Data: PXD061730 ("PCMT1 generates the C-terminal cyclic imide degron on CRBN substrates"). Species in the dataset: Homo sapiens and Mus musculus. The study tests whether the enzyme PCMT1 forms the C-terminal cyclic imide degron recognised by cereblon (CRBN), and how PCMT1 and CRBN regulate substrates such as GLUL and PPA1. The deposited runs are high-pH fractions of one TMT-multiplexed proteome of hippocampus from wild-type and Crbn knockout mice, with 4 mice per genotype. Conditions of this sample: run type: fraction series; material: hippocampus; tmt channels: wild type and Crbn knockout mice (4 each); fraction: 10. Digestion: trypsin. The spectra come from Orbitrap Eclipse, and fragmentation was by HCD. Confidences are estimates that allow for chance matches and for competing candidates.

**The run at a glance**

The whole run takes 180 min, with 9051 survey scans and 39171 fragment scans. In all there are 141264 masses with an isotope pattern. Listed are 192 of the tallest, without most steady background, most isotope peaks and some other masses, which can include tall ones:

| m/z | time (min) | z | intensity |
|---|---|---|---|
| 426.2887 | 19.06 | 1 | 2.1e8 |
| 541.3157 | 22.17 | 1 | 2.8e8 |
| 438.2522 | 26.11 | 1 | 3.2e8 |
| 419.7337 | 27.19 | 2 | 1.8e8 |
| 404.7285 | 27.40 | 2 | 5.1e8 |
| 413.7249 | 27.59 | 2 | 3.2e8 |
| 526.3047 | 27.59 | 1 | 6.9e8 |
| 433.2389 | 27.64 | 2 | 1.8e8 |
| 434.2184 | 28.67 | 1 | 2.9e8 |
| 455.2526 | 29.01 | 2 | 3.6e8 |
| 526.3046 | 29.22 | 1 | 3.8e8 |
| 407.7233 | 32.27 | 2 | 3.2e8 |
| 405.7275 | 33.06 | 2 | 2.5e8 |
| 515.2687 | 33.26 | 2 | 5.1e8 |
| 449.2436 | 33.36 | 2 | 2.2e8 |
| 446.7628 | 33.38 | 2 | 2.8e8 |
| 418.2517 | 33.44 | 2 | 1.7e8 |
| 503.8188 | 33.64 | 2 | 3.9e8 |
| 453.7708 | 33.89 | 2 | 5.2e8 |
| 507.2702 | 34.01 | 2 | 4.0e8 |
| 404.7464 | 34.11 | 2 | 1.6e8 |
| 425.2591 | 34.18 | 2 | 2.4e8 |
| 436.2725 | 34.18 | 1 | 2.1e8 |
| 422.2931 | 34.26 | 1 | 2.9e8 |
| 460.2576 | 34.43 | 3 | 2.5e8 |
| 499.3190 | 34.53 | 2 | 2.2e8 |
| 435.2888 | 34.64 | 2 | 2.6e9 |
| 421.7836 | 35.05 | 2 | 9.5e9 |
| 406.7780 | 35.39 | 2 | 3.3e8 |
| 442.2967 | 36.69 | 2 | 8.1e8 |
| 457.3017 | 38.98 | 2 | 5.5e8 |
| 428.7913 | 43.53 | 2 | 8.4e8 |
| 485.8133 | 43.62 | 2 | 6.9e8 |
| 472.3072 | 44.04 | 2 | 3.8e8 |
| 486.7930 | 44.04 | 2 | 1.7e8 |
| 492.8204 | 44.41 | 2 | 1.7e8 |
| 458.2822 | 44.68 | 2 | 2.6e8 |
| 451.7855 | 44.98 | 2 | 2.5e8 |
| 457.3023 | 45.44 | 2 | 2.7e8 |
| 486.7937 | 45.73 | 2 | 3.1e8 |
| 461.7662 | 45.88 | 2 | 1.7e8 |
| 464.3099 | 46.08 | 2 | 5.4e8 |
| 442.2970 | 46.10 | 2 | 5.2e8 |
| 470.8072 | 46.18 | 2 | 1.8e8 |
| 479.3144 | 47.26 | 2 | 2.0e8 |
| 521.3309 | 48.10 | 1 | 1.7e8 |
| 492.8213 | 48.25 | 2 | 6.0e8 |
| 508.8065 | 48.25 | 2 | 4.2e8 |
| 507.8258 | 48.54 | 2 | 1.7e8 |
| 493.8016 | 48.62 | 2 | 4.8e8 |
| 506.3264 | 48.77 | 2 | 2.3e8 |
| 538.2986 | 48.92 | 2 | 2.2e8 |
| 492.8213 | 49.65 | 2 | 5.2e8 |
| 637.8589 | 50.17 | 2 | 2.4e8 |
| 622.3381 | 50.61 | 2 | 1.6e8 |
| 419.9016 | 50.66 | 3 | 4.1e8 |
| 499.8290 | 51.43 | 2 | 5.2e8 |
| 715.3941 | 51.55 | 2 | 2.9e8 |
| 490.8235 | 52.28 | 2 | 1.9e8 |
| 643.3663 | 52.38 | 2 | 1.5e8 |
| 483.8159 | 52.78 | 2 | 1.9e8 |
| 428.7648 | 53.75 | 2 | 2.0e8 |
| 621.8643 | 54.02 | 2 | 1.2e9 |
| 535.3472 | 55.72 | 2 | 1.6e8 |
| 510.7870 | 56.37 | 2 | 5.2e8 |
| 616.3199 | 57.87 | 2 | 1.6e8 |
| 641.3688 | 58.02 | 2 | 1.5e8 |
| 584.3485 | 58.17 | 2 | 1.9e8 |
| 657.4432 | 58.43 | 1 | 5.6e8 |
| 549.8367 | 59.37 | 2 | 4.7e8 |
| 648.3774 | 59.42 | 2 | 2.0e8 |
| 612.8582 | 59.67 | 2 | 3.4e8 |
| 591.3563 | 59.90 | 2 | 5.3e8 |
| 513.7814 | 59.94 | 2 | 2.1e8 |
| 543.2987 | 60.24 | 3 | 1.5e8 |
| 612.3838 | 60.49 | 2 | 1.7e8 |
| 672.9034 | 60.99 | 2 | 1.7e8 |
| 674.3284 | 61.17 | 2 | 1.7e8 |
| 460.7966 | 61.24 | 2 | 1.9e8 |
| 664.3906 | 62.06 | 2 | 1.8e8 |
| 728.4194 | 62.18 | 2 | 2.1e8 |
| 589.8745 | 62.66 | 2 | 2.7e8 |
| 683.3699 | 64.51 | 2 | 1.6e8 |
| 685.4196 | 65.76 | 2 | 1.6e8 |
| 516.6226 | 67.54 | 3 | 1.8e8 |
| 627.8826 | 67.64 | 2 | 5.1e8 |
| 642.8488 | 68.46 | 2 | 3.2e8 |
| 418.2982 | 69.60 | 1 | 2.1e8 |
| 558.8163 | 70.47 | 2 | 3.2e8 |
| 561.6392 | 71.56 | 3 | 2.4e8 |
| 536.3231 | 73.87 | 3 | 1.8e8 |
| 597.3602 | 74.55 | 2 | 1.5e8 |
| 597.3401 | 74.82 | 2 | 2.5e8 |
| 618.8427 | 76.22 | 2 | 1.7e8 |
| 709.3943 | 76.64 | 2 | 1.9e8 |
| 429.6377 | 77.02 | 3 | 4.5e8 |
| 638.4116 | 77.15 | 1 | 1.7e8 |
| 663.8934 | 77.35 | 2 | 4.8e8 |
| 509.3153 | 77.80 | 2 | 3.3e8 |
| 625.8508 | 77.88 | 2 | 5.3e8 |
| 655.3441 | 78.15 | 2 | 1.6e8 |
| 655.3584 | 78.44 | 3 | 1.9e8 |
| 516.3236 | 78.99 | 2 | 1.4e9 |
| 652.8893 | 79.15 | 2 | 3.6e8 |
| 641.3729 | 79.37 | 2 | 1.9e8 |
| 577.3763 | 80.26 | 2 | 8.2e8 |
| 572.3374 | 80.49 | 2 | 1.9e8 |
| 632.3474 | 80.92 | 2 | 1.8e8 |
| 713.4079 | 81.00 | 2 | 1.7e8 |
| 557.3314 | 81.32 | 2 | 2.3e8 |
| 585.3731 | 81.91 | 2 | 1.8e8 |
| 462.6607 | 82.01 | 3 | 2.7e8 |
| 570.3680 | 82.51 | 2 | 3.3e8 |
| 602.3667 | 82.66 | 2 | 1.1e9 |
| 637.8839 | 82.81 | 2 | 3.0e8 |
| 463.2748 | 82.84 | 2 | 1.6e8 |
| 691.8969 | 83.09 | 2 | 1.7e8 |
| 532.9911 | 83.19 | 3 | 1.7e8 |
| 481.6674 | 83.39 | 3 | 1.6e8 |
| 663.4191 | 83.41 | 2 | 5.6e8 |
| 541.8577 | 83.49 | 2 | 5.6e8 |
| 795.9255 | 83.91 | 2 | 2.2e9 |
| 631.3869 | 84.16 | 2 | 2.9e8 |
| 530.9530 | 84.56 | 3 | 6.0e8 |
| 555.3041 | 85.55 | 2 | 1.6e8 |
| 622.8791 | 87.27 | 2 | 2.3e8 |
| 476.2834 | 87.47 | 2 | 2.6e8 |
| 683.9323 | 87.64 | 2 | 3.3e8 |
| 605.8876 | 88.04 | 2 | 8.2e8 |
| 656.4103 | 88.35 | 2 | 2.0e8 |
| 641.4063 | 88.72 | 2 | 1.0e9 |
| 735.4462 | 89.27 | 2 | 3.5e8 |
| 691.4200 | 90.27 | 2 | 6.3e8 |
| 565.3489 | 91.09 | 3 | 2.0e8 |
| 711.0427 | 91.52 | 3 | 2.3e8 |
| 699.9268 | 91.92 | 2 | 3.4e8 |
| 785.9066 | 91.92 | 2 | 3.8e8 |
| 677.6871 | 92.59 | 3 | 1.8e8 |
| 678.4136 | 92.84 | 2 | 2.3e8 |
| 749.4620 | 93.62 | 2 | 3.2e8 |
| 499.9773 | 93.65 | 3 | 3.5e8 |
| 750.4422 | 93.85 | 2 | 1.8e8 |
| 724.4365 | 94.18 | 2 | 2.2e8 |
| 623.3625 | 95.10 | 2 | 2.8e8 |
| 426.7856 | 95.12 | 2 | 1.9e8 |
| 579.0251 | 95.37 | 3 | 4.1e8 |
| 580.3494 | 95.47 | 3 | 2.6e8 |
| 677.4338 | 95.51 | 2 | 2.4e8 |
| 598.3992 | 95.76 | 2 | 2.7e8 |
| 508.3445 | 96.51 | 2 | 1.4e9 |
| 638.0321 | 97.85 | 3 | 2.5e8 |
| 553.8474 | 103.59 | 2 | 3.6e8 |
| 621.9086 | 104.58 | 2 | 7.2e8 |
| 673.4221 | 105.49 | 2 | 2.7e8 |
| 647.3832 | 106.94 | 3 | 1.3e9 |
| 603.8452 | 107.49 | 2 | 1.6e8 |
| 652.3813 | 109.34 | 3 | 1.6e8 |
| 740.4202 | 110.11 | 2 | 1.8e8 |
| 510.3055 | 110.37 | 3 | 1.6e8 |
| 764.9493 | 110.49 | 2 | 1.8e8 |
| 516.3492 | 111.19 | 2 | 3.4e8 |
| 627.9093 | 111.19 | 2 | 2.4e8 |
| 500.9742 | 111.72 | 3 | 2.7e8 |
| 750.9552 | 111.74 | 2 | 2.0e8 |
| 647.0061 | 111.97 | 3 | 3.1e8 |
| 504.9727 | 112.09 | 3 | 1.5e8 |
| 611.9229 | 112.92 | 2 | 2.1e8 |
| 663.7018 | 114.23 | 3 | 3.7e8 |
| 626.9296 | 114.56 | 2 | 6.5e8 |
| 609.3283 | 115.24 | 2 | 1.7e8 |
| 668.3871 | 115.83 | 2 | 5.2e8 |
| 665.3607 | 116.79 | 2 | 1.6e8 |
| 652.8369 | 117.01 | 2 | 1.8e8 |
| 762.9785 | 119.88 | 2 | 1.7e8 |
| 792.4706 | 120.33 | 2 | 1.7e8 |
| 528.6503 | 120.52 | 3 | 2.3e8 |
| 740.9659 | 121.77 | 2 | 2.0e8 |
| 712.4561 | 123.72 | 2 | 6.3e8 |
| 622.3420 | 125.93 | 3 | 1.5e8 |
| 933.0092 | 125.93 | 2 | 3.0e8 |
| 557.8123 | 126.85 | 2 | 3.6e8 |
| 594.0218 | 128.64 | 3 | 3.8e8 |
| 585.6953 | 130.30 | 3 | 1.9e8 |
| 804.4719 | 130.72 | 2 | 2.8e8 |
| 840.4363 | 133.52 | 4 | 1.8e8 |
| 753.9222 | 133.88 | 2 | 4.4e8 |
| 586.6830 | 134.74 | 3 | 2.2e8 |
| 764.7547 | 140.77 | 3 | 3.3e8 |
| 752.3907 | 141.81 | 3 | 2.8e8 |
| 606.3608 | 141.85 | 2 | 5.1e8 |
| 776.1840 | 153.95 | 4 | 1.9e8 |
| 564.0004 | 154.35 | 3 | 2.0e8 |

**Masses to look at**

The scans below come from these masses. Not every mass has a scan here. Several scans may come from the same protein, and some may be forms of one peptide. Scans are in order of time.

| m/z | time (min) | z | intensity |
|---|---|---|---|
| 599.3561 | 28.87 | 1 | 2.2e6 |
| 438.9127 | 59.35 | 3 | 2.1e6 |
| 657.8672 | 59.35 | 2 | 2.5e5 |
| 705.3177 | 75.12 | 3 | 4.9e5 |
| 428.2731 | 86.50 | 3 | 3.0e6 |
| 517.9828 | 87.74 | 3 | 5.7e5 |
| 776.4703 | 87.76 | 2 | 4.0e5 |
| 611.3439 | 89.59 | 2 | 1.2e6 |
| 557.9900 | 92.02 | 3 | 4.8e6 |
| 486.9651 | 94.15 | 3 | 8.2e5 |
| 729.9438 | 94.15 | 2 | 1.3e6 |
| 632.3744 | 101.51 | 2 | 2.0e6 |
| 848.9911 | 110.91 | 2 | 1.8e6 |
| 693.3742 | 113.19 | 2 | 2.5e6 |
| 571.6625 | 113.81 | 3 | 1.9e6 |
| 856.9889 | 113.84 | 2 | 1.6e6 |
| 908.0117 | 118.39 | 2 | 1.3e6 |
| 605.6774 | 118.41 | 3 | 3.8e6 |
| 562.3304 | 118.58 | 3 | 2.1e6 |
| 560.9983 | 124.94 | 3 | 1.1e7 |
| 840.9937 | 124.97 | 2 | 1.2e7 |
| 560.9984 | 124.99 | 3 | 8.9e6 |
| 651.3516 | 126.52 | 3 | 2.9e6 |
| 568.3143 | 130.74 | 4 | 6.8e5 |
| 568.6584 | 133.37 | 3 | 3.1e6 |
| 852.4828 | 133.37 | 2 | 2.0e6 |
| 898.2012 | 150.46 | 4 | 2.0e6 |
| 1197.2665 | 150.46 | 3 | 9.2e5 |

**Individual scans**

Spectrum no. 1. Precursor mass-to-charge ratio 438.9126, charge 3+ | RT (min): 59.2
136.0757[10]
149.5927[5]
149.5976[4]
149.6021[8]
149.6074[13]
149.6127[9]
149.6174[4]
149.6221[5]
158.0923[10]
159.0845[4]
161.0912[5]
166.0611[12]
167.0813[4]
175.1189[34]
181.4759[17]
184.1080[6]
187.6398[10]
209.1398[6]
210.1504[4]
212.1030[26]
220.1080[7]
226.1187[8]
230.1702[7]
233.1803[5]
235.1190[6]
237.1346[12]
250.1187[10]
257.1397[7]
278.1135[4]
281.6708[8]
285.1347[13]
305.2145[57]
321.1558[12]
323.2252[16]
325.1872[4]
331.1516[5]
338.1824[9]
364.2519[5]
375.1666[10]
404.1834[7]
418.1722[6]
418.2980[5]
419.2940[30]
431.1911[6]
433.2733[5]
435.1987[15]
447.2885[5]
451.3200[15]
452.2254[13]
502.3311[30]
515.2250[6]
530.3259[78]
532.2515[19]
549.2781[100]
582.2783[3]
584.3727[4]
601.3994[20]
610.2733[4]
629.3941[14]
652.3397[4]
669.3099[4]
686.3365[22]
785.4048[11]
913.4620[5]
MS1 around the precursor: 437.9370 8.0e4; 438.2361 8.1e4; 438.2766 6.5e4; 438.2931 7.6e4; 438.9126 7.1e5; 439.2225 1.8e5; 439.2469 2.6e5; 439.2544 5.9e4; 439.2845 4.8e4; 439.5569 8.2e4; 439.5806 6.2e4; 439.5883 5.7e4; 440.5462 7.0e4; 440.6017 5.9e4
Hits:
1. [+304.2071]-PQVHPNYR (confidence 0.99)
From: V-type proton ATPase subunit G 2 (Atp6v1g2, Q9WTT4)
Assignments: 136.08 [immonium Y] | 158.09 [y1-NH3] | 175.12 [y1] | 184.11 [int PN-CO] | 209.14 [int VH-CO] | 212.10 [int PN] | 235.12 [int HP] | 237.13 [int VH] | 250.12 [int NY-CO] | 278.11 [int NY] | 305.21 [cleaved tag] | 321.16 [y2-NH3] | 338.18 [y2] | 375.17 [int PNY] | 435.20 [y3-NH3] | 452.23 [y3] | 502.33 [a2] | 530.33 [b2] | 532.25 [y4-NH3] | 549.28 [y4] | 601.40 [a3] | 629.39 [b3] | 669.31 [y5-NH3] | 686.34 [y5] | 785.40 [y6] | 913.46 [y7]

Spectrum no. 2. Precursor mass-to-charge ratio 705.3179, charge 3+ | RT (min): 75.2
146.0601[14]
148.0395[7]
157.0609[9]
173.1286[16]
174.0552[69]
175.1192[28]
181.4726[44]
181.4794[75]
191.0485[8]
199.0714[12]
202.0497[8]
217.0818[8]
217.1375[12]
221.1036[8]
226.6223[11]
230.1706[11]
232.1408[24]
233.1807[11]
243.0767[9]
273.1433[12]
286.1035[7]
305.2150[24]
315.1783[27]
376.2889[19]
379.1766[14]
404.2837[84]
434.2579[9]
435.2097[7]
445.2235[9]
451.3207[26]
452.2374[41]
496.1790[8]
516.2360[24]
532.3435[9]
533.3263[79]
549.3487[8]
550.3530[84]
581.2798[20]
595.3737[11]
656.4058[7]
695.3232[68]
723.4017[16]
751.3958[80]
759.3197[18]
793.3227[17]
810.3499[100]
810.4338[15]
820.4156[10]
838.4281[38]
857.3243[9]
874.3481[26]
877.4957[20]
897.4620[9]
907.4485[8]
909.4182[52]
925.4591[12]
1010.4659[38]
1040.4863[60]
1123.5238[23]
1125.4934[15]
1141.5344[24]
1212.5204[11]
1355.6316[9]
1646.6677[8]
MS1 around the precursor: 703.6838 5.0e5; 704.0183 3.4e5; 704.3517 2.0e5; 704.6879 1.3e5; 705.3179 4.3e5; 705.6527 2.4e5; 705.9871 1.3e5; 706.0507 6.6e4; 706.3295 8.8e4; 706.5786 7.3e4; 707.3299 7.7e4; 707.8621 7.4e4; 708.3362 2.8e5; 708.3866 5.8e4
Hits:
1. [+304.2071]-VEW[+31.9898]SSDTVDNEHM[+15.9949]GR (confidence 0.90)
From: E3 ubiquitin-protein ligase PPP1R11 (Ppp1r11, Q8K1L5)
Assignments: 175.12 [y1] | 232.14 [y2] | 305.22 [cleaved tag] | 315.18 [y3-CH4SO] | 376.29 [a1] | 379.18 [y3] | 404.28 [b1] | 452.24 [y4-CH4SO] | 496.18 [int DNEH] | 516.24 [y4] | 533.33 [b2] | 581.28 [y5-CH4SO] | 695.32 [y6-CH4SO] | 723.40 [a3] | 751.40 [b3] | 759.32 [y6] | 810.35 [y7-CH4SO] | 810.43 [a4] | 820.42 [b4-H2O] | 838.43 [b4] | 857.32 [y7-NH3] | 874.35 [y7] | 897.46 [a5] | 907.45 [b5-H2O] | 909.42 [y8-CH4SO] | 925.46 [b5] | 1010.47 [y9-CH4SO] | 1040.49 [b6] | 1123.52 [b7-H2O] | 1125.49 [y10-CH4SO] | 1141.53 [b7] | 1212.52 [y11-CH4SO] | 1355.63 [b9] | 1646.67 [y14-CH4SO]

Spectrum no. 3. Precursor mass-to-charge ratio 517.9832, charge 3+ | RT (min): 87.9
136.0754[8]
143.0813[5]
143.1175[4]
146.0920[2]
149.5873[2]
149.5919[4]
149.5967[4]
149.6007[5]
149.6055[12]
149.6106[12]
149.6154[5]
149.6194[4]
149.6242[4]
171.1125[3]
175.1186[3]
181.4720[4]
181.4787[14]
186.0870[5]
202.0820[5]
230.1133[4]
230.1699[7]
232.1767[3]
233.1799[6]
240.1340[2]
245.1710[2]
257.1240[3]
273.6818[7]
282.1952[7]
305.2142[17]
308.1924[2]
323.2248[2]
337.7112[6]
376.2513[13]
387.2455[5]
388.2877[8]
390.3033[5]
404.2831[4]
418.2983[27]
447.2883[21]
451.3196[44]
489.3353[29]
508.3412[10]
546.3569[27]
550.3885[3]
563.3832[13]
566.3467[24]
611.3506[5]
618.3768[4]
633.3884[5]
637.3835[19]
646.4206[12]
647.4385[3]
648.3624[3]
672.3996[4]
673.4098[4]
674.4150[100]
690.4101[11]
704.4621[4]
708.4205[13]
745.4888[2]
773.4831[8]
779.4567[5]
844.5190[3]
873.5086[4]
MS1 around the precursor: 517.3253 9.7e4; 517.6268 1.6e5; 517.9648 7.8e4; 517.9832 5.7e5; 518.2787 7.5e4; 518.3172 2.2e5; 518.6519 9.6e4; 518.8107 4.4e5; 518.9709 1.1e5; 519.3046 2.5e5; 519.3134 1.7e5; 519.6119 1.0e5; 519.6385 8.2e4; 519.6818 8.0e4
Hits:
1. [+304.2071]-IAGQVAAAN[+0.9840]K[+304.2071] (confidence 0.99)
From: Small ribosomal subunit protein eS19 (Rps19, Q9CZX8)
Assignments: 143.08 [int AA] | 143.12 [int VA-CO] | 171.11 [int VA] | 186.09 [int GQ] | 257.12 [int AGQ] | 305.21 [cleaved tag] | 390.30 [a1] | 418.30 [b1] | 451.32 [y1] | 489.34 [b2] | 546.36 [b3] | 566.35 [y2] | 637.38 [y3] | 646.42 [a4] | 674.42 [b4] | 690.41 [y4-H2O] | 708.42 [y4] | 745.49 [a5] | 773.48 [b5] | 779.46 [y5] | 844.52 [b6]

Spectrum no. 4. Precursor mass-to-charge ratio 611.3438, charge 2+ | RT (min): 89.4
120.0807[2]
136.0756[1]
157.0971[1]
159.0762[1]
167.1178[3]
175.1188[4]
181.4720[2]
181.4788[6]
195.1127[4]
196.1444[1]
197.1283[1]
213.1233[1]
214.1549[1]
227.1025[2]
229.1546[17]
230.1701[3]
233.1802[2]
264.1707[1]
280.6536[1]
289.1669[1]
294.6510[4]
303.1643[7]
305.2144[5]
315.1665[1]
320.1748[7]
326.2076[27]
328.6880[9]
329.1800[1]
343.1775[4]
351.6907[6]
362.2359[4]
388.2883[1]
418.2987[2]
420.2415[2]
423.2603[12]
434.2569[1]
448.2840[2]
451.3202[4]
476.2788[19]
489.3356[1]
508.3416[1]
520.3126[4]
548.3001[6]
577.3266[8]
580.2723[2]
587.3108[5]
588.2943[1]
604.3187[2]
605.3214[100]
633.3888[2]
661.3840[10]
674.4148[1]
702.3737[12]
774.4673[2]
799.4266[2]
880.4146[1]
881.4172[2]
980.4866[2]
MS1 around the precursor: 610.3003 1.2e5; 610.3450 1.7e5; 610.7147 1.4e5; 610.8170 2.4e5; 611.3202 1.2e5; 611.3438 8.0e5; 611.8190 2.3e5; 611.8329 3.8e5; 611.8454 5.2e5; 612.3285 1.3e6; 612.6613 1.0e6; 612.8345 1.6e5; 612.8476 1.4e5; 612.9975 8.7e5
Hits:
1. [+304.2071]-GNEPPPPPL (confidence 0.99)
From: E3 ubiquitin-protein ligase KCMF1 (Kcmf1, Q80UY2)
Assignments: 167.12 [int PP-CO] | 195.11 [int PP] | 227.10 [int EP] | 229.15 [y2] | 305.21 [cleaved tag] | 326.21 [y3] | 362.24 [b1] | 423.26 [y4] | 448.28 [a2] | 476.28 [b2] | 520.31 [y5] | 577.33 [a3] | 587.31 [b3-H2O] | 588.29 [b3-NH3] | 605.32 [b3] | 702.37 [b4] | 799.43 [b5]

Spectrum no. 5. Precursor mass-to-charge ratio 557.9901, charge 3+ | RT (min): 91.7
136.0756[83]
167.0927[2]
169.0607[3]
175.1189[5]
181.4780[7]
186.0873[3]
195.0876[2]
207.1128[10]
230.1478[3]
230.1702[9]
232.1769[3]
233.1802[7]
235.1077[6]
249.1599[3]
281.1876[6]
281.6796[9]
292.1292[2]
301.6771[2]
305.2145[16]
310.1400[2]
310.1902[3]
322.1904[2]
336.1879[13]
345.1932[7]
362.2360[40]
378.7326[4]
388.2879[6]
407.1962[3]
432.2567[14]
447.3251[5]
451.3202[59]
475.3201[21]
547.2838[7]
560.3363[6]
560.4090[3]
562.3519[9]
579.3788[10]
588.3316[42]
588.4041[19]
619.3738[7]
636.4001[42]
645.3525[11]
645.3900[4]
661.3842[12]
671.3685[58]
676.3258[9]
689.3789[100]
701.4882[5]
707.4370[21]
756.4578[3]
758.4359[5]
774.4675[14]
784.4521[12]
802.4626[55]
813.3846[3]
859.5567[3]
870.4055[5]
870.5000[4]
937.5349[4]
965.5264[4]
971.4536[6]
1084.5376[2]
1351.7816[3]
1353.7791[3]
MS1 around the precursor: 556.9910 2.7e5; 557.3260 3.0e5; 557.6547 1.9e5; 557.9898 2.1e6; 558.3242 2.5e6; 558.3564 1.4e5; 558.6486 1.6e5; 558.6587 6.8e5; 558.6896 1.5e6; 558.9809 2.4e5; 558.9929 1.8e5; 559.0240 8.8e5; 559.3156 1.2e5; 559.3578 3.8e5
Hits:
1. [+304.2071]-GPETLYAGQK[+304.2071] (confidence 0.99)
From: Neurexin-3 (Nrxn3, Q6P9K9)
Assignments: 136.08 [immonium Y] | 186.09 [int GQ] | 207.11 [int YA-CO] | 235.11 [int YA] | 281.68 [y2-NH3²⁺] | 292.13 [int YAG] | 305.21 [cleaved tag] | 310.19 [y3-NH3²⁺] | 362.24 [b1] | 451.32 [y1] | 560.34 [a3] | 562.35 [y2-NH3] | 579.38 [y2] | 588.33 [b3] | 619.37 [y3-NH3] | 636.40 [y3] | 661.38 [a4] | 671.37 [b4-H2O] | 689.38 [b4] | 707.44 [y4] | 774.47 [a5] | 784.45 [b5-H2O] | 802.46 [b5] | 870.50 [y5] | 937.53 [a6] | 965.53 [b6]
Probable second peptide in the scan: [+304.2071]-GLLLTGHEDGTVR (3+, m/z 557.98): 175.12 [y1] | 432.26 [y4] | 475.32 [b2] | 547.28 [y5] | 588.40 [b3] | 676.33 [y6] | 701.49 [b4] | 813.38 [y7] | 859.56 [b6] | 870.41 [y8] | 971.45 [y9] | 1084.54 [y10]

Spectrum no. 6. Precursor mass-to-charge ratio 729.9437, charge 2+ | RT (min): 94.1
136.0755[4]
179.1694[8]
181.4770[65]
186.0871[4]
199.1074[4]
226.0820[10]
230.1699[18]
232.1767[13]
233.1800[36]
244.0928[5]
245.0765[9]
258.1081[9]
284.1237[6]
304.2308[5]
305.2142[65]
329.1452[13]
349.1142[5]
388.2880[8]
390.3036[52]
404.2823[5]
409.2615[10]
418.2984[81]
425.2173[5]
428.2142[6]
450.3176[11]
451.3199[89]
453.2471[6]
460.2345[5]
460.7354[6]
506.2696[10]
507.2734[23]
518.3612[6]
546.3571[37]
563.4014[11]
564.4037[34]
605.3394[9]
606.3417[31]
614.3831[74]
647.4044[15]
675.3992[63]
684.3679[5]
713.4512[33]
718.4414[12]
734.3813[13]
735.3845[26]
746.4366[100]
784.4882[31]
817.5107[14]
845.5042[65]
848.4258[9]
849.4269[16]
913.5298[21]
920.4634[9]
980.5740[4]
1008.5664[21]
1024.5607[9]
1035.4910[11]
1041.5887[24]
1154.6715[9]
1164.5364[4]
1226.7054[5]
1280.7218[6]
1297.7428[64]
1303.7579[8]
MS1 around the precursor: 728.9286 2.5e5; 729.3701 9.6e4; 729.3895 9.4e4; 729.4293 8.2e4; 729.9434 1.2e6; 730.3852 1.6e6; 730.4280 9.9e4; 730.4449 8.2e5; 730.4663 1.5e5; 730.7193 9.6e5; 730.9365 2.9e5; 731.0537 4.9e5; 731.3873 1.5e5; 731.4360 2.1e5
Hits:
1. [+304.2071]-IQEAVYK[+304.2071] (confidence 0.99)
From: Nuclear pore membrane glycoprotein 210 (Nup210, Q9QY81)
Assignments: 136.08 [immonium Y] | 258.11 [int QE] | 305.21 [cleaved tag] | 329.15 [int QEA] | 390.30 [a1] | 418.30 [b1] | 428.21 [int QEAV] | 451.32 [y1] | 518.36 [a2] | 546.36 [b2] | 614.38 [y2] | 647.40 [a3] | 675.40 [b3] | 713.45 [y3] | 718.44 [a4] | 746.44 [b4] | 784.49 [y4] | 817.51 [a5] | 845.50 [b5] | 913.53 [y5] | 980.57 [a6] | 1008.57 [b6] | 1024.56 [y6-NH3] | 1041.59 [y6]

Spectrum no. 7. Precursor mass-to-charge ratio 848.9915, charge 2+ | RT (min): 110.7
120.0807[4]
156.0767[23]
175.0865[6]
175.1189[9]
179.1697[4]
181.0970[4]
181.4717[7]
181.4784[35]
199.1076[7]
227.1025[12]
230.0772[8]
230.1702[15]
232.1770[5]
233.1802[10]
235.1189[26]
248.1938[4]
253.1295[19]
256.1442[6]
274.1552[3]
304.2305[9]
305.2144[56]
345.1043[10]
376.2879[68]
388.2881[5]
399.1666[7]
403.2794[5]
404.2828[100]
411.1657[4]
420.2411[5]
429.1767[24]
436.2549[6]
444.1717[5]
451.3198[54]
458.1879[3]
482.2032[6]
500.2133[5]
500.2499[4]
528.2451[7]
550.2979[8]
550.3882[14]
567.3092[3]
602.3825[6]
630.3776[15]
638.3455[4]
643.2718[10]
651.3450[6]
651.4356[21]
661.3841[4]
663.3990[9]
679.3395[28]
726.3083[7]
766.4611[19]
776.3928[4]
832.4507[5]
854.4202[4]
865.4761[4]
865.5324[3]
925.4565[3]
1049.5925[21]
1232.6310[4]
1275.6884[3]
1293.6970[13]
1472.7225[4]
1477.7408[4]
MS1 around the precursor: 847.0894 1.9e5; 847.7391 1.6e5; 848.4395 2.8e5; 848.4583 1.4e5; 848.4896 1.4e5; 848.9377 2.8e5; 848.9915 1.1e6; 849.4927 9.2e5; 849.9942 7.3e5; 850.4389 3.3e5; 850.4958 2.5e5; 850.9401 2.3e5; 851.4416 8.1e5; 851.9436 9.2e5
Hits:
1. [+304.2071]-VPEW[+15.9949]VDTVK[+304.2071] (confidence 0.75)
2. anything else (confidence 0.25)
From: Small ribosomal subunit protein eS19 (Rps19, Q9CZX8), if the peptide is right
Assignments: 199.11 [int PE-CO] | 227.10 [int PE] | 305.21 [cleaved tag] | 376.29 [a1] | 404.28 [b1] | 411.17 [int PEW[+15.9949]-H2O] | 429.18 [int PEW[+15.9949]] | 451.32 [y1] | 528.25 [int PEW[+15.9949]V] | 550.39 [y2] | 602.38 [a3] | 630.38 [b3] | 638.35 [y8-H2O²⁺] | 643.27 [int PEW[+15.9949]VD] | 651.44 [y3] | 766.46 [y4] | 832.45 [b4] | 865.53 [y5] | 1049.59 [y6-H2O] | 1275.69 [y8-H2O] | 1293.70 [y8]

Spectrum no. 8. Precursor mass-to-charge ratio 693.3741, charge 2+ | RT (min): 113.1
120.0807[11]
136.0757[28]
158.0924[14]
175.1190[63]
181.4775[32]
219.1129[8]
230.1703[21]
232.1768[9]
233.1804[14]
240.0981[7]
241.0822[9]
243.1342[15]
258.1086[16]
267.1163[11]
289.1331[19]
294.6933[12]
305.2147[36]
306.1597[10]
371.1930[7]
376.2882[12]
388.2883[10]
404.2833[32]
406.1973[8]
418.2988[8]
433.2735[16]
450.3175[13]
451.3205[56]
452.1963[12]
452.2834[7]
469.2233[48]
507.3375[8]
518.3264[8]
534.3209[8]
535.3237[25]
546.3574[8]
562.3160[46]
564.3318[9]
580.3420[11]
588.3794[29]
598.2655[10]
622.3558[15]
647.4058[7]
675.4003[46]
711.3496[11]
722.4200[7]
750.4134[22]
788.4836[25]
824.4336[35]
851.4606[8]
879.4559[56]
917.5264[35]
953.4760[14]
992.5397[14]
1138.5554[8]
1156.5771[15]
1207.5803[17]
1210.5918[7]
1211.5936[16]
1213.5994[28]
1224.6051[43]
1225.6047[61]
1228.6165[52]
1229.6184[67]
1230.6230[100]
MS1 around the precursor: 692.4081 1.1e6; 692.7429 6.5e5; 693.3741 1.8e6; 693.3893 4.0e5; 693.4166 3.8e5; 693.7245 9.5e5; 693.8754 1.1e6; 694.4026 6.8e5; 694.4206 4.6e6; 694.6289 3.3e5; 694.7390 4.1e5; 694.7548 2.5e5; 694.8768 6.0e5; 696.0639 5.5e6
Hits:
1. [+304.2071]-QELLEYMR (confidence 0.99)
From: Calcium-binding and coiled-coil domain-containing protein 1 (Calcoco1, Q8CGU1)
Assignments: 136.08 [immonium Y] | 158.09 [y1-NH3] | 175.12 [y1] | 289.13 [y2-NH3] | 305.21 [cleaved tag] | 306.16 [y2] | 406.20 [int LEY] | 433.27 [b1] | 452.20 [y3-NH3] | 469.22 [y3] | 534.32 [a2] | 562.32 [b2] | 598.27 [y4] | 647.41 [a3] | 675.40 [b3] | 711.35 [y5] | 788.48 [b4] | 824.43 [y6] | 917.53 [b5] | 953.48 [y7]

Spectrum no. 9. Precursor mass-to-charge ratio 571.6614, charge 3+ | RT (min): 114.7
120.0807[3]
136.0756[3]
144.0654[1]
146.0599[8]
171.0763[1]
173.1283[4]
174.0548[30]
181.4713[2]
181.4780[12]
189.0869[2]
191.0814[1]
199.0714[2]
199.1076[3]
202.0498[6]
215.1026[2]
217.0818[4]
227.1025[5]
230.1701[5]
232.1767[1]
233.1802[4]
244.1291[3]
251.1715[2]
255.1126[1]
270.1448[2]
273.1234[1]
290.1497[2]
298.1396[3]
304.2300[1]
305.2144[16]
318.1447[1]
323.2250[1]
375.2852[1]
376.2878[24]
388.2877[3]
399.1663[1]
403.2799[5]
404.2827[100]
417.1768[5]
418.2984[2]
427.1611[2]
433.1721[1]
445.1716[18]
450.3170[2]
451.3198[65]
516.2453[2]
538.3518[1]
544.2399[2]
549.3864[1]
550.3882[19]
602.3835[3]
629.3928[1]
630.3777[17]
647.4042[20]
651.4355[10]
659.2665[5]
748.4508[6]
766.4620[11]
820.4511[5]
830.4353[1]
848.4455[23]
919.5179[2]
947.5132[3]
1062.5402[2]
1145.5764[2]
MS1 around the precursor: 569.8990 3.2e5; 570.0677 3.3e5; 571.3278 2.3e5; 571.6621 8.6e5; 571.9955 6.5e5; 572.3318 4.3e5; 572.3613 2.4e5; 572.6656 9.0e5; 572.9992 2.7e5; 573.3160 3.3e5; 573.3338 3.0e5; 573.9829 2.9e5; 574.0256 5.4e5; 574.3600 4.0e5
Hits:
1. [+304.2071]-VPEW[+31.9898]VDTVK[+304.2071] (confidence 0.90)
From: Small ribosomal subunit protein eS19 (Rps19, Q9CZX8)
Assignments: 189.09 [int DT-CO] | 199.07 [int DT-H2O] | 199.11 [int PE-CO] | 215.10 [int VD] | 217.08 [int DT] | 227.10 [int PE] | 290.15 [int W[+31.9898]V-CO] | 305.21 [cleaved tag] | 318.14 [int W[+31.9898]V] | 376.29 [a1] | 404.28 [b1] | 427.16 [int PEW[+31.9898]-H2O] | 433.17 [int W[+31.9898]VD] | 445.17 [int PEW[+31.9898]] | 451.32 [y1] | 544.24 [int PEW[+31.9898]V] | 550.39 [y2] | 602.38 [a3] | 630.38 [b3] | 651.44 [y3] | 659.27 [int PEW[+31.9898]VD] | 748.45 [y4-H2O] | 766.46 [y4] | 820.45 [a4] | 830.44 [b4-H2O] | 848.45 [b4] | 919.52 [a5] | 947.51 [b5] | 1062.54 [b6] | 1145.58 [b7-H2O]

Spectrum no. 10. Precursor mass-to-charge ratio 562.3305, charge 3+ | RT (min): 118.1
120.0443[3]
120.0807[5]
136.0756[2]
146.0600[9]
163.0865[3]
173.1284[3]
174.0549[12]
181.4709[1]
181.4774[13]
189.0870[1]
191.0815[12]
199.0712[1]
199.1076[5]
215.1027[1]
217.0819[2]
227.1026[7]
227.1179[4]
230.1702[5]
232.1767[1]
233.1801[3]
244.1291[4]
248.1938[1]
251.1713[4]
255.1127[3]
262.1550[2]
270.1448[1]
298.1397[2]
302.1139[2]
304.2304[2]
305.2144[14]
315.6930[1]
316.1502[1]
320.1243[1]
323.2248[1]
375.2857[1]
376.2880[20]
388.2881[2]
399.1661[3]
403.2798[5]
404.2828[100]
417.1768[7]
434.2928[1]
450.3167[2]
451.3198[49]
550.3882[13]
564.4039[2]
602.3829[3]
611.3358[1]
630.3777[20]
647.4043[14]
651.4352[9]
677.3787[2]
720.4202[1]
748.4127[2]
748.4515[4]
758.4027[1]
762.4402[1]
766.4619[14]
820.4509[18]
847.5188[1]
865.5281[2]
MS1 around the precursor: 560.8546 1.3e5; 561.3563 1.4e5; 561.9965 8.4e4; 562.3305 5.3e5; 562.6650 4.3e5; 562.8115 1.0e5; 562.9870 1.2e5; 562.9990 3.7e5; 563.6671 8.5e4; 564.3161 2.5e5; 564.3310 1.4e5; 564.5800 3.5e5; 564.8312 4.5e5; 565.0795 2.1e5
Against scan 9, the neutral mass is about 27.99 Da lighter. Recurring here: scan 9's b1, b3, y1, y2, y3 and y4. Shifted by that mass: that scan's b4 to 820.45.
Hits:
1. [+304.2071]-VPEW[+3.9949]VDTVK[+304.2071] (confidence 0.90)
From: Small ribosomal subunit protein eS19 (Rps19, Q9CZX8)
Assignments: 189.09 [int DT-CO] | 199.07 [int DT-H2O] | 199.11 [int PE-CO] | 215.10 [int VD] | 217.08 [int DT] | 227.10 [int PE] | 298.14 [int VDT-H2O] | 302.11 [int EW[+3.9949]-H2O] | 305.21 [cleaved tag] | 316.15 [int VDT] | 320.12 [int EW[+3.9949]] | 376.29 [a1] | 399.17 [int PEW[+3.9949]-H2O] | 404.28 [b1] | 417.18 [int PEW[+3.9949]] | 434.29 [y1-NH3] | 451.32 [y1] | 550.39 [y2] | 602.38 [a3] | 630.38 [b3] | 651.44 [y3] | 748.45 [y4-H2O] | 766.46 [y4] | 820.45 [b4] | 847.52 [y5-H2O] | 865.53 [y5]

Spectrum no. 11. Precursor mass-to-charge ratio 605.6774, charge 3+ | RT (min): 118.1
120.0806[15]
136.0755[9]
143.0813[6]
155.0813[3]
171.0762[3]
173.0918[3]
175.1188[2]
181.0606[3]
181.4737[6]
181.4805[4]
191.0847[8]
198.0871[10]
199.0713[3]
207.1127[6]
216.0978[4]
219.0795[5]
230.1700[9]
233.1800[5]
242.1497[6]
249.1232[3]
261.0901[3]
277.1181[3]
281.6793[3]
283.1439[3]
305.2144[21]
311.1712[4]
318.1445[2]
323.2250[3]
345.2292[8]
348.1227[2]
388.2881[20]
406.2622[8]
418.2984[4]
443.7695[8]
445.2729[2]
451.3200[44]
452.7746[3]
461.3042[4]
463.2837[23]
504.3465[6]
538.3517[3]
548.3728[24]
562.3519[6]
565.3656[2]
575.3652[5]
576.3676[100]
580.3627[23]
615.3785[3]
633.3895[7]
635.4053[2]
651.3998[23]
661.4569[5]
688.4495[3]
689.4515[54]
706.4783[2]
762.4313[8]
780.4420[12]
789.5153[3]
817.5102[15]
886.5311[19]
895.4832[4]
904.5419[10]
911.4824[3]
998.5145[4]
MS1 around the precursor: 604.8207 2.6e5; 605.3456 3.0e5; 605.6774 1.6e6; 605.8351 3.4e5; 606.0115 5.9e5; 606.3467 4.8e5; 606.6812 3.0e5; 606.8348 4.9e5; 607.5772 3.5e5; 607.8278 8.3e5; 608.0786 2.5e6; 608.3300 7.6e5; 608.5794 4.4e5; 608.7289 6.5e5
Hits:
1. [+304.2071]-TGLLQSMEAEK[+304.2071] (confidence 0.99)
From: Calcium-binding and coiled-coil domain-containing protein 1 (Calcoco1, Q8CGU1)
Assignments: 191.08 [int SM-CO] | 198.09 [int QS-H2O] | 216.10 [int QS] | 219.08 [int SM] | 242.15 [int LQ] | 261.09 [int ME] | 281.68 [y2-H2O²⁺] | 305.21 [cleaved tag] | 348.12 [int SME] | 406.26 [b1] | 445.27 [b2-H2O] | 451.32 [y1] | 463.28 [b2] | 548.37 [a3] | 562.35 [y2-H2O] | 576.37 [b3] | 580.36 [y2] | 633.39 [y3-H2O] | 651.40 [y3] | 661.46 [a4] | 689.45 [b4] | 762.43 [y4-H2O] | 780.44 [y4] | 789.52 [a5] | 817.51 [b5] | 886.53 [b6-H2O] | 904.54 [b6] | 911.48 [y5] | 998.51 [y6]

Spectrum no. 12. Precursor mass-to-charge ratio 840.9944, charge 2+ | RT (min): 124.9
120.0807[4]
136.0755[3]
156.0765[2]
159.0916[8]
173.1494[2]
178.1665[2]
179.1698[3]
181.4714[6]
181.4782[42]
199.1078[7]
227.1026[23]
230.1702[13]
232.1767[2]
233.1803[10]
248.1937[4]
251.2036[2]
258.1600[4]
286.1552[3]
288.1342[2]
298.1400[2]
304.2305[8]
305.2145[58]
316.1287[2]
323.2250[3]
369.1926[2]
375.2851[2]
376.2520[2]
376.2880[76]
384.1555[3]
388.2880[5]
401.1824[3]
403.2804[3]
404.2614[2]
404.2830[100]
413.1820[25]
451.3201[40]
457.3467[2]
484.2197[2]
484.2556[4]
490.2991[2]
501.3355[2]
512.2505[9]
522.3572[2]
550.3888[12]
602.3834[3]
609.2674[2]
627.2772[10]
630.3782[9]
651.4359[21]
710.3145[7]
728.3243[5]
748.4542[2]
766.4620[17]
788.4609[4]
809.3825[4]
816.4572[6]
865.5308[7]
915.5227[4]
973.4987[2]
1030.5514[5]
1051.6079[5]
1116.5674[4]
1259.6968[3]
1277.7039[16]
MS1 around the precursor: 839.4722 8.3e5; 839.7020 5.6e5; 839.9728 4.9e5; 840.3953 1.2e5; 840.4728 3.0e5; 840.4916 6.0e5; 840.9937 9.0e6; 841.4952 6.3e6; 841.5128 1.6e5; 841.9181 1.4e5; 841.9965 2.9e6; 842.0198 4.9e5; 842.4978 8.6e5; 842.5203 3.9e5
Relative to scan 10, this peptide measures about 4.00 Da lighter. The peaks in common include scan 10's b1, b3, y1, y2, y3, y4 and y5. Shifted by that mass: scan 10's b4 to 816.46.
Hits:
1. [+304.2071]-VPEWVDTVK[+304.2071] (confidence 0.99)
From: Small ribosomal subunit protein eS19 (Rps19, Q9CZX8)
Assignments: 159.09 [immonium W] | 199.11 [int PE-CO] | 227.10 [int PE] | 258.16 [int WV-CO] | 286.16 [int WV] | 288.13 [int EW-CO] | 305.21 [cleaved tag] | 316.13 [int EW] | 376.29 [a1] | 401.18 [int WVD] | 404.28 [b1] | 413.18 [int PEW] | 451.32 [y1] | 501.34 [b2] | 512.25 [int PEWV] | 550.39 [y2] | 602.38 [a3] | 627.28 [int PEWVD] | 630.38 [b3] | 651.44 [y3] | 728.32 [int PEWVDT] | 748.45 [y4-H2O] | 766.46 [y4] | 788.46 [a4] | 816.46 [b4] | 865.53 [y5] | 915.52 [b5] | 1030.55 [b6] | 1051.61 [y6] | 1259.70 [y8-H2O] | 1277.70 [y8]

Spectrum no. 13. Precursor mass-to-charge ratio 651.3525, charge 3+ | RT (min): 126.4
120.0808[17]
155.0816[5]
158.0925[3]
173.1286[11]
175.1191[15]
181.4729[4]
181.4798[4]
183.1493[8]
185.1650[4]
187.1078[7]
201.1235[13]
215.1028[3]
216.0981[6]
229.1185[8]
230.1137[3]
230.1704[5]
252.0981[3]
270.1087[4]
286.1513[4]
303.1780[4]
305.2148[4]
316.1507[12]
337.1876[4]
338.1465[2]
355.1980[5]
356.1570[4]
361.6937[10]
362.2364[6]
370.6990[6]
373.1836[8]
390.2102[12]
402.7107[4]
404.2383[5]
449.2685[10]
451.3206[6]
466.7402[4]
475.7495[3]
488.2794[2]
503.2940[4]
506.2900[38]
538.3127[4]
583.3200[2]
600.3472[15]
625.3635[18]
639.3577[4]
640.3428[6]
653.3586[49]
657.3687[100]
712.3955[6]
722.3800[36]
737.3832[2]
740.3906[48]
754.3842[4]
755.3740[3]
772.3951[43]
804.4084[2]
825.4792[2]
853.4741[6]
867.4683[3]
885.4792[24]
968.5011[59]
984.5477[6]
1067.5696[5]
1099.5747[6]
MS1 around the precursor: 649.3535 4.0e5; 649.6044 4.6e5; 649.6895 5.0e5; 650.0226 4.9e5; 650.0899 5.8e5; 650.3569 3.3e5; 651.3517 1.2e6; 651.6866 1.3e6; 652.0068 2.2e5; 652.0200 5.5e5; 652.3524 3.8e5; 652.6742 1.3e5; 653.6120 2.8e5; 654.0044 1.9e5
Hits:
1. [+304.2071]-GSGFSLDVIDGPISQR (confidence 0.99)
From: Signal-induced proliferation-associated 1-like protein 1 (Sipa1l1, Q8C0T5)
Assignments: 120.08 [immonium F] | 155.08 [int GP] | 158.09 [y1-NH3] | 173.13 [int SL-CO] | 175.12 [y1] | 187.11 [int DV-CO] | 201.12 [int SL] | 215.10 [int DV] | 216.10 [int SQ] | 229.12 [int LD] | 270.11 [int DGP] | 286.15 [y2-NH3] | 303.18 [y2] | 305.21 [cleaved tag] | 316.15 [int SLD] | 355.20 [int GPIS] | 362.24 [b1] | 373.18 [y3-NH3] | 390.21 [y3] | 449.27 [b2] | 488.28 [b3-H2O] | 503.29 [y4] | 506.29 [b3] | 583.32 [y5-NH3] | 600.35 [y5] | 625.36 [a4] | 639.36 [y6-H2O] | 640.34 [y6-NH3] | 653.36 [b4] | 657.37 [y6] | 712.40 [a5] | 722.38 [b5-H2O] | 740.39 [b5] | 754.38 [y7-H2O] | 755.37 [y7-NH3] | 772.40 [y7] | 825.48 [a6] | 853.47 [b6] | 867.47 [y8-H2O] | 885.48 [y8] | 968.50 [b7] | 984.55 [y9] | 1067.57 [b8] | 1099.57 [y10]

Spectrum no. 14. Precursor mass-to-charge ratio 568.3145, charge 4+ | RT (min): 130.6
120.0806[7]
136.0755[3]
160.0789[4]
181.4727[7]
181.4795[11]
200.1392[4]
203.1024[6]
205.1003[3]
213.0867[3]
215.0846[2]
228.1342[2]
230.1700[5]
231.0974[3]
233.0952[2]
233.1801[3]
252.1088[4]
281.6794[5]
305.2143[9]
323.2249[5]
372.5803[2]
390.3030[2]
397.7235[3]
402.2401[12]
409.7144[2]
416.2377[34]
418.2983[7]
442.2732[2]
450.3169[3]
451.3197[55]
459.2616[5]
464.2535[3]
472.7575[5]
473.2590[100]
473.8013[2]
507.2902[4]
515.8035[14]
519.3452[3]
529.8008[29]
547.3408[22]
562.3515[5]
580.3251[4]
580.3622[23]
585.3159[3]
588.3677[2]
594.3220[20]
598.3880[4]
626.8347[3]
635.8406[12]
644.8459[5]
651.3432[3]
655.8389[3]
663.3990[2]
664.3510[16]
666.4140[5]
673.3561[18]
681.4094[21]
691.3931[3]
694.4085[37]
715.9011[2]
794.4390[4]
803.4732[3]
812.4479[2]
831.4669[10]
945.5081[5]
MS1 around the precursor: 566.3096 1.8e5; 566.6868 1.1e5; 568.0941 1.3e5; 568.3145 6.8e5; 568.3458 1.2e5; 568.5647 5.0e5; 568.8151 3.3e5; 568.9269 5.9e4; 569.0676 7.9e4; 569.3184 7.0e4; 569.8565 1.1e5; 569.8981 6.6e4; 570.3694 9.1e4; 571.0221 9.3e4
Hits:
1. [+304.2071]-LEFHNIETGIMTEK[+304.2071] (confidence 0.99)
From: Neurexin-3 (Nrxn3, Q6P9K9)
Assignments: 120.08 [immonium F] | 200.14 [int NI-CO] | 203.10 [int ET-CO] | 205.10 [int MT-CO] | 213.09 [int ET-H2O] | 215.08 [int MT-H2O] | 228.13 [int NI] | 231.10 [int ET] | 233.10 [int MT] | 252.11 [int HN] | 281.68 [y2-H2O²⁺] | 305.21 [cleaved tag] | 390.30 [a1] | 397.72 [y4-H2O²⁺] | 416.24 [b4²⁺] | 418.30 [b1] | 451.32 [y1] | 464.25 [b5-H2O²⁺] | 473.26 [b5²⁺] | 519.35 [a2] | 529.80 [b6²⁺] | 547.34 [b2] | 562.35 [y2-H2O] | 580.36 [y2] | 585.32 [b7-H2O²⁺] | 594.32 [b7²⁺] | 635.84 [b8-H2O²⁺] | 644.85 [b8²⁺] | 663.40 [y3-H2O] | 664.35 [b9-H2O²⁺] | 666.41 [a3] | 673.36 [b9²⁺] | 681.41 [y3] | 694.41 [b3] | 794.44 [y4-H2O] | 803.47 [a4] | 812.45 [y4] | 831.47 [b4] | 945.51 [b5]

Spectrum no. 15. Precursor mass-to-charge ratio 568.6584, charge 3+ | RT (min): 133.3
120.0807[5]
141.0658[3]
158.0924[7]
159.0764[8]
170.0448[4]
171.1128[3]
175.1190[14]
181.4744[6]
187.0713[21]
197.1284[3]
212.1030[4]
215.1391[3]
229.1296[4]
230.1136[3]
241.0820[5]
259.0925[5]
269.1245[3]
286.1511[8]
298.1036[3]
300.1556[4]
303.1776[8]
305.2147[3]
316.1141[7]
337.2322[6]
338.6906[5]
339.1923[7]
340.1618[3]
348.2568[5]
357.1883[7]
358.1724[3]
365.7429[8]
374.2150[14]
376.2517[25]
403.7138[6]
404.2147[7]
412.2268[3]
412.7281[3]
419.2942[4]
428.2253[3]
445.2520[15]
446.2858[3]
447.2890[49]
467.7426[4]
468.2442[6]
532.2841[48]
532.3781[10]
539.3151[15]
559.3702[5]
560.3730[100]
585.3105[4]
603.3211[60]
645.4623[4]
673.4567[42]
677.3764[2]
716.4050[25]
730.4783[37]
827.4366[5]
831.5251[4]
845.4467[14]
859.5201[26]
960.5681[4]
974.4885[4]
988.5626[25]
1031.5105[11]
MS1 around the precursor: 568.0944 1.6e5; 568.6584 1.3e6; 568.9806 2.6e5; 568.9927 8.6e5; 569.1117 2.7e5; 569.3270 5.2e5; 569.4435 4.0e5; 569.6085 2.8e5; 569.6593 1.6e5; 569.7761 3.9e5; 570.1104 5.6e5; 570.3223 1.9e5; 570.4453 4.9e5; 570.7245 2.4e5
Hits:
1. [+304.2071]-AALLGEELASAAGAR (confidence 0.99)
From: Calcium-binding and coiled-coil domain-containing protein 1 (Calcoco1, Q8CGU1)
Assignments: 141.07 [int AS-H2O] | 158.09 [y1-NH3] | 159.08 [int AS] | 171.11 [int LG] | 175.12 [y1] | 187.07 [int GE] | 212.10 [int ASA-H2O] | 229.13 [y2-NH3] | 230.11 [int ASA] | 241.08 [int EE-H2O] | 259.09 [int EE] | 286.15 [y3-NH3] | 298.10 [int GEE-H2O] | 300.16 [int LGE] | 303.18 [y3] | 305.21 [cleaved tag] | 316.11 [int GEE] | 348.26 [a1] | 357.19 [y4-NH3] | 374.22 [y4] | 376.25 [b1] | 419.29 [a2] | 428.23 [y5-NH3] | 445.25 [y5] | 447.29 [b2] | 532.28 [y6] | 532.38 [a3] | 560.37 [b3] | 585.31 [y7-H2O] | 603.32 [y7] | 645.46 [a4] | 673.46 [b4] | 716.41 [y8] | 730.48 [b5] | 827.44 [y9-H2O] | 831.53 [a6] | 845.45 [y9] | 859.52 [b6] | 960.57 [a7] | 974.49 [y10] | 988.56 [b7] | 1031.51 [y11]

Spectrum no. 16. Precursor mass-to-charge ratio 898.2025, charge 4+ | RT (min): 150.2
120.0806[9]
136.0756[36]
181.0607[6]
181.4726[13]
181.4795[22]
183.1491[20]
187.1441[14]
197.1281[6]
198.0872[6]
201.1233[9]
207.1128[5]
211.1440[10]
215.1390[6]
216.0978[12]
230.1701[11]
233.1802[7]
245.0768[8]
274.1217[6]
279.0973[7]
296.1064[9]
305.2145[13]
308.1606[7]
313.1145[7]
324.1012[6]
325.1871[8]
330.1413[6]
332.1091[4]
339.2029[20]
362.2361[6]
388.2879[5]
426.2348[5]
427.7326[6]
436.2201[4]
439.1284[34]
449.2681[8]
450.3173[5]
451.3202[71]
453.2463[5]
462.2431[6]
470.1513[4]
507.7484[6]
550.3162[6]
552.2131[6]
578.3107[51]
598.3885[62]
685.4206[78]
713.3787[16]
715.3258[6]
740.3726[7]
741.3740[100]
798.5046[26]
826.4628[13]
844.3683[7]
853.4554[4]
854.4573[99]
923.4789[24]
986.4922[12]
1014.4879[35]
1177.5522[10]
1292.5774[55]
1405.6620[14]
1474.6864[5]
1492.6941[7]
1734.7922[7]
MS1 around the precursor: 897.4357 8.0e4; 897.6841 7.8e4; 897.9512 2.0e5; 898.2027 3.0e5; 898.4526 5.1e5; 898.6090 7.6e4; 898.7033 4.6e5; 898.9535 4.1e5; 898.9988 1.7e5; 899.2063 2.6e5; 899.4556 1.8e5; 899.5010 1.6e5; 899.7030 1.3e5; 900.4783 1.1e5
Hits:
1. [+304.2071]-GSEYLC[+57.0215]YDLSQNPIQSSSDEITLSFK[+304.2071] (confidence 0.99)
From: Neurexin-3 (Nrxn3, Q6P9K9)
Assignments: 120.08 [immonium F] | 136.08 [immonium Y] | 183.15 [int PI-CO] | 187.14 [int IT-CO] | 197.13 [int IT-H2O] | 198.09 [int SQ-H2O] | 201.12 [int LS] | 211.14 [int PI] | 215.14 [int IT] | 216.10 [int SQ] | 245.08 [int DE] | 274.12 [int LC[+57.0215]] | 279.10 [int YD] | 296.11 [int C[+57.0215]Y-CO] | 305.21 [cleaved tag] | 324.10 [int C[+57.0215]Y] | 325.19 [int NPI] | 330.14 [int SQN] | 332.11 [int SDE] | 339.20 [int PIQ] | 362.24 [b1] | 426.23 [int PIQS] | 439.13 [int C[+57.0215]YD] | 449.27 [b2] | 451.32 [y1] | 453.25 [int QNPI] | 550.32 [a3] | 552.21 [int LC[+57.0215]YD] | 578.31 [b3] | 598.39 [y2] | 685.42 [y3] | 713.38 [a4] | 741.37 [b4] | 798.50 [y4] | 826.46 [a5] | 854.46 [b5] | 986.49 [a6] | 1014.49 [b6] | 1177.55 [b7] | 1292.58 [b8] | 1405.66 [b9] | 1474.69 [b10-H2O] | 1492.69 [b10] | 1734.79 [b12]

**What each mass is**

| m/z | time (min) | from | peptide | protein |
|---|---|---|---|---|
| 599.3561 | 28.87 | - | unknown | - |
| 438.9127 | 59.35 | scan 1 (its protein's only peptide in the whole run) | [+304.2071]-PQVHPNYR | Atp6v1g2 (rests on one peptide) |
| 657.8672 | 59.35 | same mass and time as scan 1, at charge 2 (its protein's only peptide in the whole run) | [+304.2071]-PQVHPNYR | Atp6v1g2 (rests on one peptide) |
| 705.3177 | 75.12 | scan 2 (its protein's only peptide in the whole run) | [+304.2071]-VEW[+31.9898]SSDTVDNEHM[+15.9949]GR | Ppp1r11 (rests on one peptide) |
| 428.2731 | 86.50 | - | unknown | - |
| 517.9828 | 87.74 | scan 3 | [+304.2071]-IAGQVAAAN[+0.9840]K[+304.2071] | Rps19 |
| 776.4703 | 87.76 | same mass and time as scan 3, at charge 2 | [+304.2071]-IAGQVAAAN[+0.9840]K[+304.2071] | Rps19 |
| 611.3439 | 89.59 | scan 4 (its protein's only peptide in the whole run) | [+304.2071]-GNEPPPPPL | Kcmf1 (rests on one peptide) |
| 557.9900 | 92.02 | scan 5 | [+304.2071]-GPETLYAGQK[+304.2071] | Nrxn3 |
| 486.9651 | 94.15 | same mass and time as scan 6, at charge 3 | [+304.2071]-IQEAVYK[+304.2071] | Nup210 |
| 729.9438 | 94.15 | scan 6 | [+304.2071]-IQEAVYK[+304.2071] | Nup210 |
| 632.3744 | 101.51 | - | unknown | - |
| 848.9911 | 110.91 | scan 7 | [+304.2071]-VPEW[+15.9949]VDTVK[+304.2071] (uncertain) | Rps19, if the peptide is right |
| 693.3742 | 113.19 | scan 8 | [+304.2071]-QELLEYMR | Calcoco1 |
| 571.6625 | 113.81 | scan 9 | [+304.2071]-VPEW[+31.9898]VDTVK[+304.2071] | Rps19 |
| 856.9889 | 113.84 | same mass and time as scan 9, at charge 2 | [+304.2071]-VPEW[+31.9898]VDTVK[+304.2071] | Rps19 |
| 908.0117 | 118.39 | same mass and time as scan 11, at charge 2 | [+304.2071]-TGLLQSMEAEK[+304.2071] | Calcoco1 |
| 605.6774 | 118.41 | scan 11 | [+304.2071]-TGLLQSMEAEK[+304.2071] | Calcoco1 |
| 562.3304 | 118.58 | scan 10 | [+304.2071]-VPEW[+3.9949]VDTVK[+304.2071] | Rps19 |
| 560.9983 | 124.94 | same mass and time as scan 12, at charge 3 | [+304.2071]-VPEWVDTVK[+304.2071] | Rps19 |
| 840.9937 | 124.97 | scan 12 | [+304.2071]-VPEWVDTVK[+304.2071] | Rps19 |
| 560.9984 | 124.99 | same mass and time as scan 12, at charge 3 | [+304.2071]-VPEWVDTVK[+304.2071] | Rps19 |
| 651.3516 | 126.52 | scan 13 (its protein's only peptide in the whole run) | [+304.2071]-GSGFSLDVIDGPISQR | Sipa1l1 (rests on one peptide) |
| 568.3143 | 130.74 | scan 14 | [+304.2071]-LEFHNIETGIMTEK[+304.2071] | Nrxn3 |
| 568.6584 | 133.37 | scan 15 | [+304.2071]-AALLGEELASAAGAR | Calcoco1 |
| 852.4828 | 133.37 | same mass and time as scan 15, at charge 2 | [+304.2071]-AALLGEELASAAGAR | Calcoco1 |
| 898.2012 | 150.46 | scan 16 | [+304.2071]-GSEYLC[+57.0215]YDLSQNPIQSSSDEITLSFK[+304.2071] | Nrxn3 |
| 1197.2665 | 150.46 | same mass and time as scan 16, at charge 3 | [+304.2071]-GSEYLC[+57.0215]YDLSQNPIQSSSDEITLSFK[+304.2071] | Nrxn3 |

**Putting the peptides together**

- Scans 3, 9, 10 and 12: 2 peptides of Small ribosomal subunit protein eS19 (Rps19, Q9CZX8). These scans cover residues 30-38 and 134-143 of its 145 residues. Scan 7 may belong here too.
- Scans 5, 14 and 16: 3 peptides of Neurexin-3 (Nrxn3, Q6P9K9). These scans cover residues 263-288, 761-770 and 808-821 of its 1571 residues.
- Scans 8, 11 and 15: 3 peptides of Calcium-binding and coiled-coil domain-containing protein 1 (Calcoco1, Q8CGU1). These scans cover residues 359-373, 413-423 and 494-501 of its 691 residues.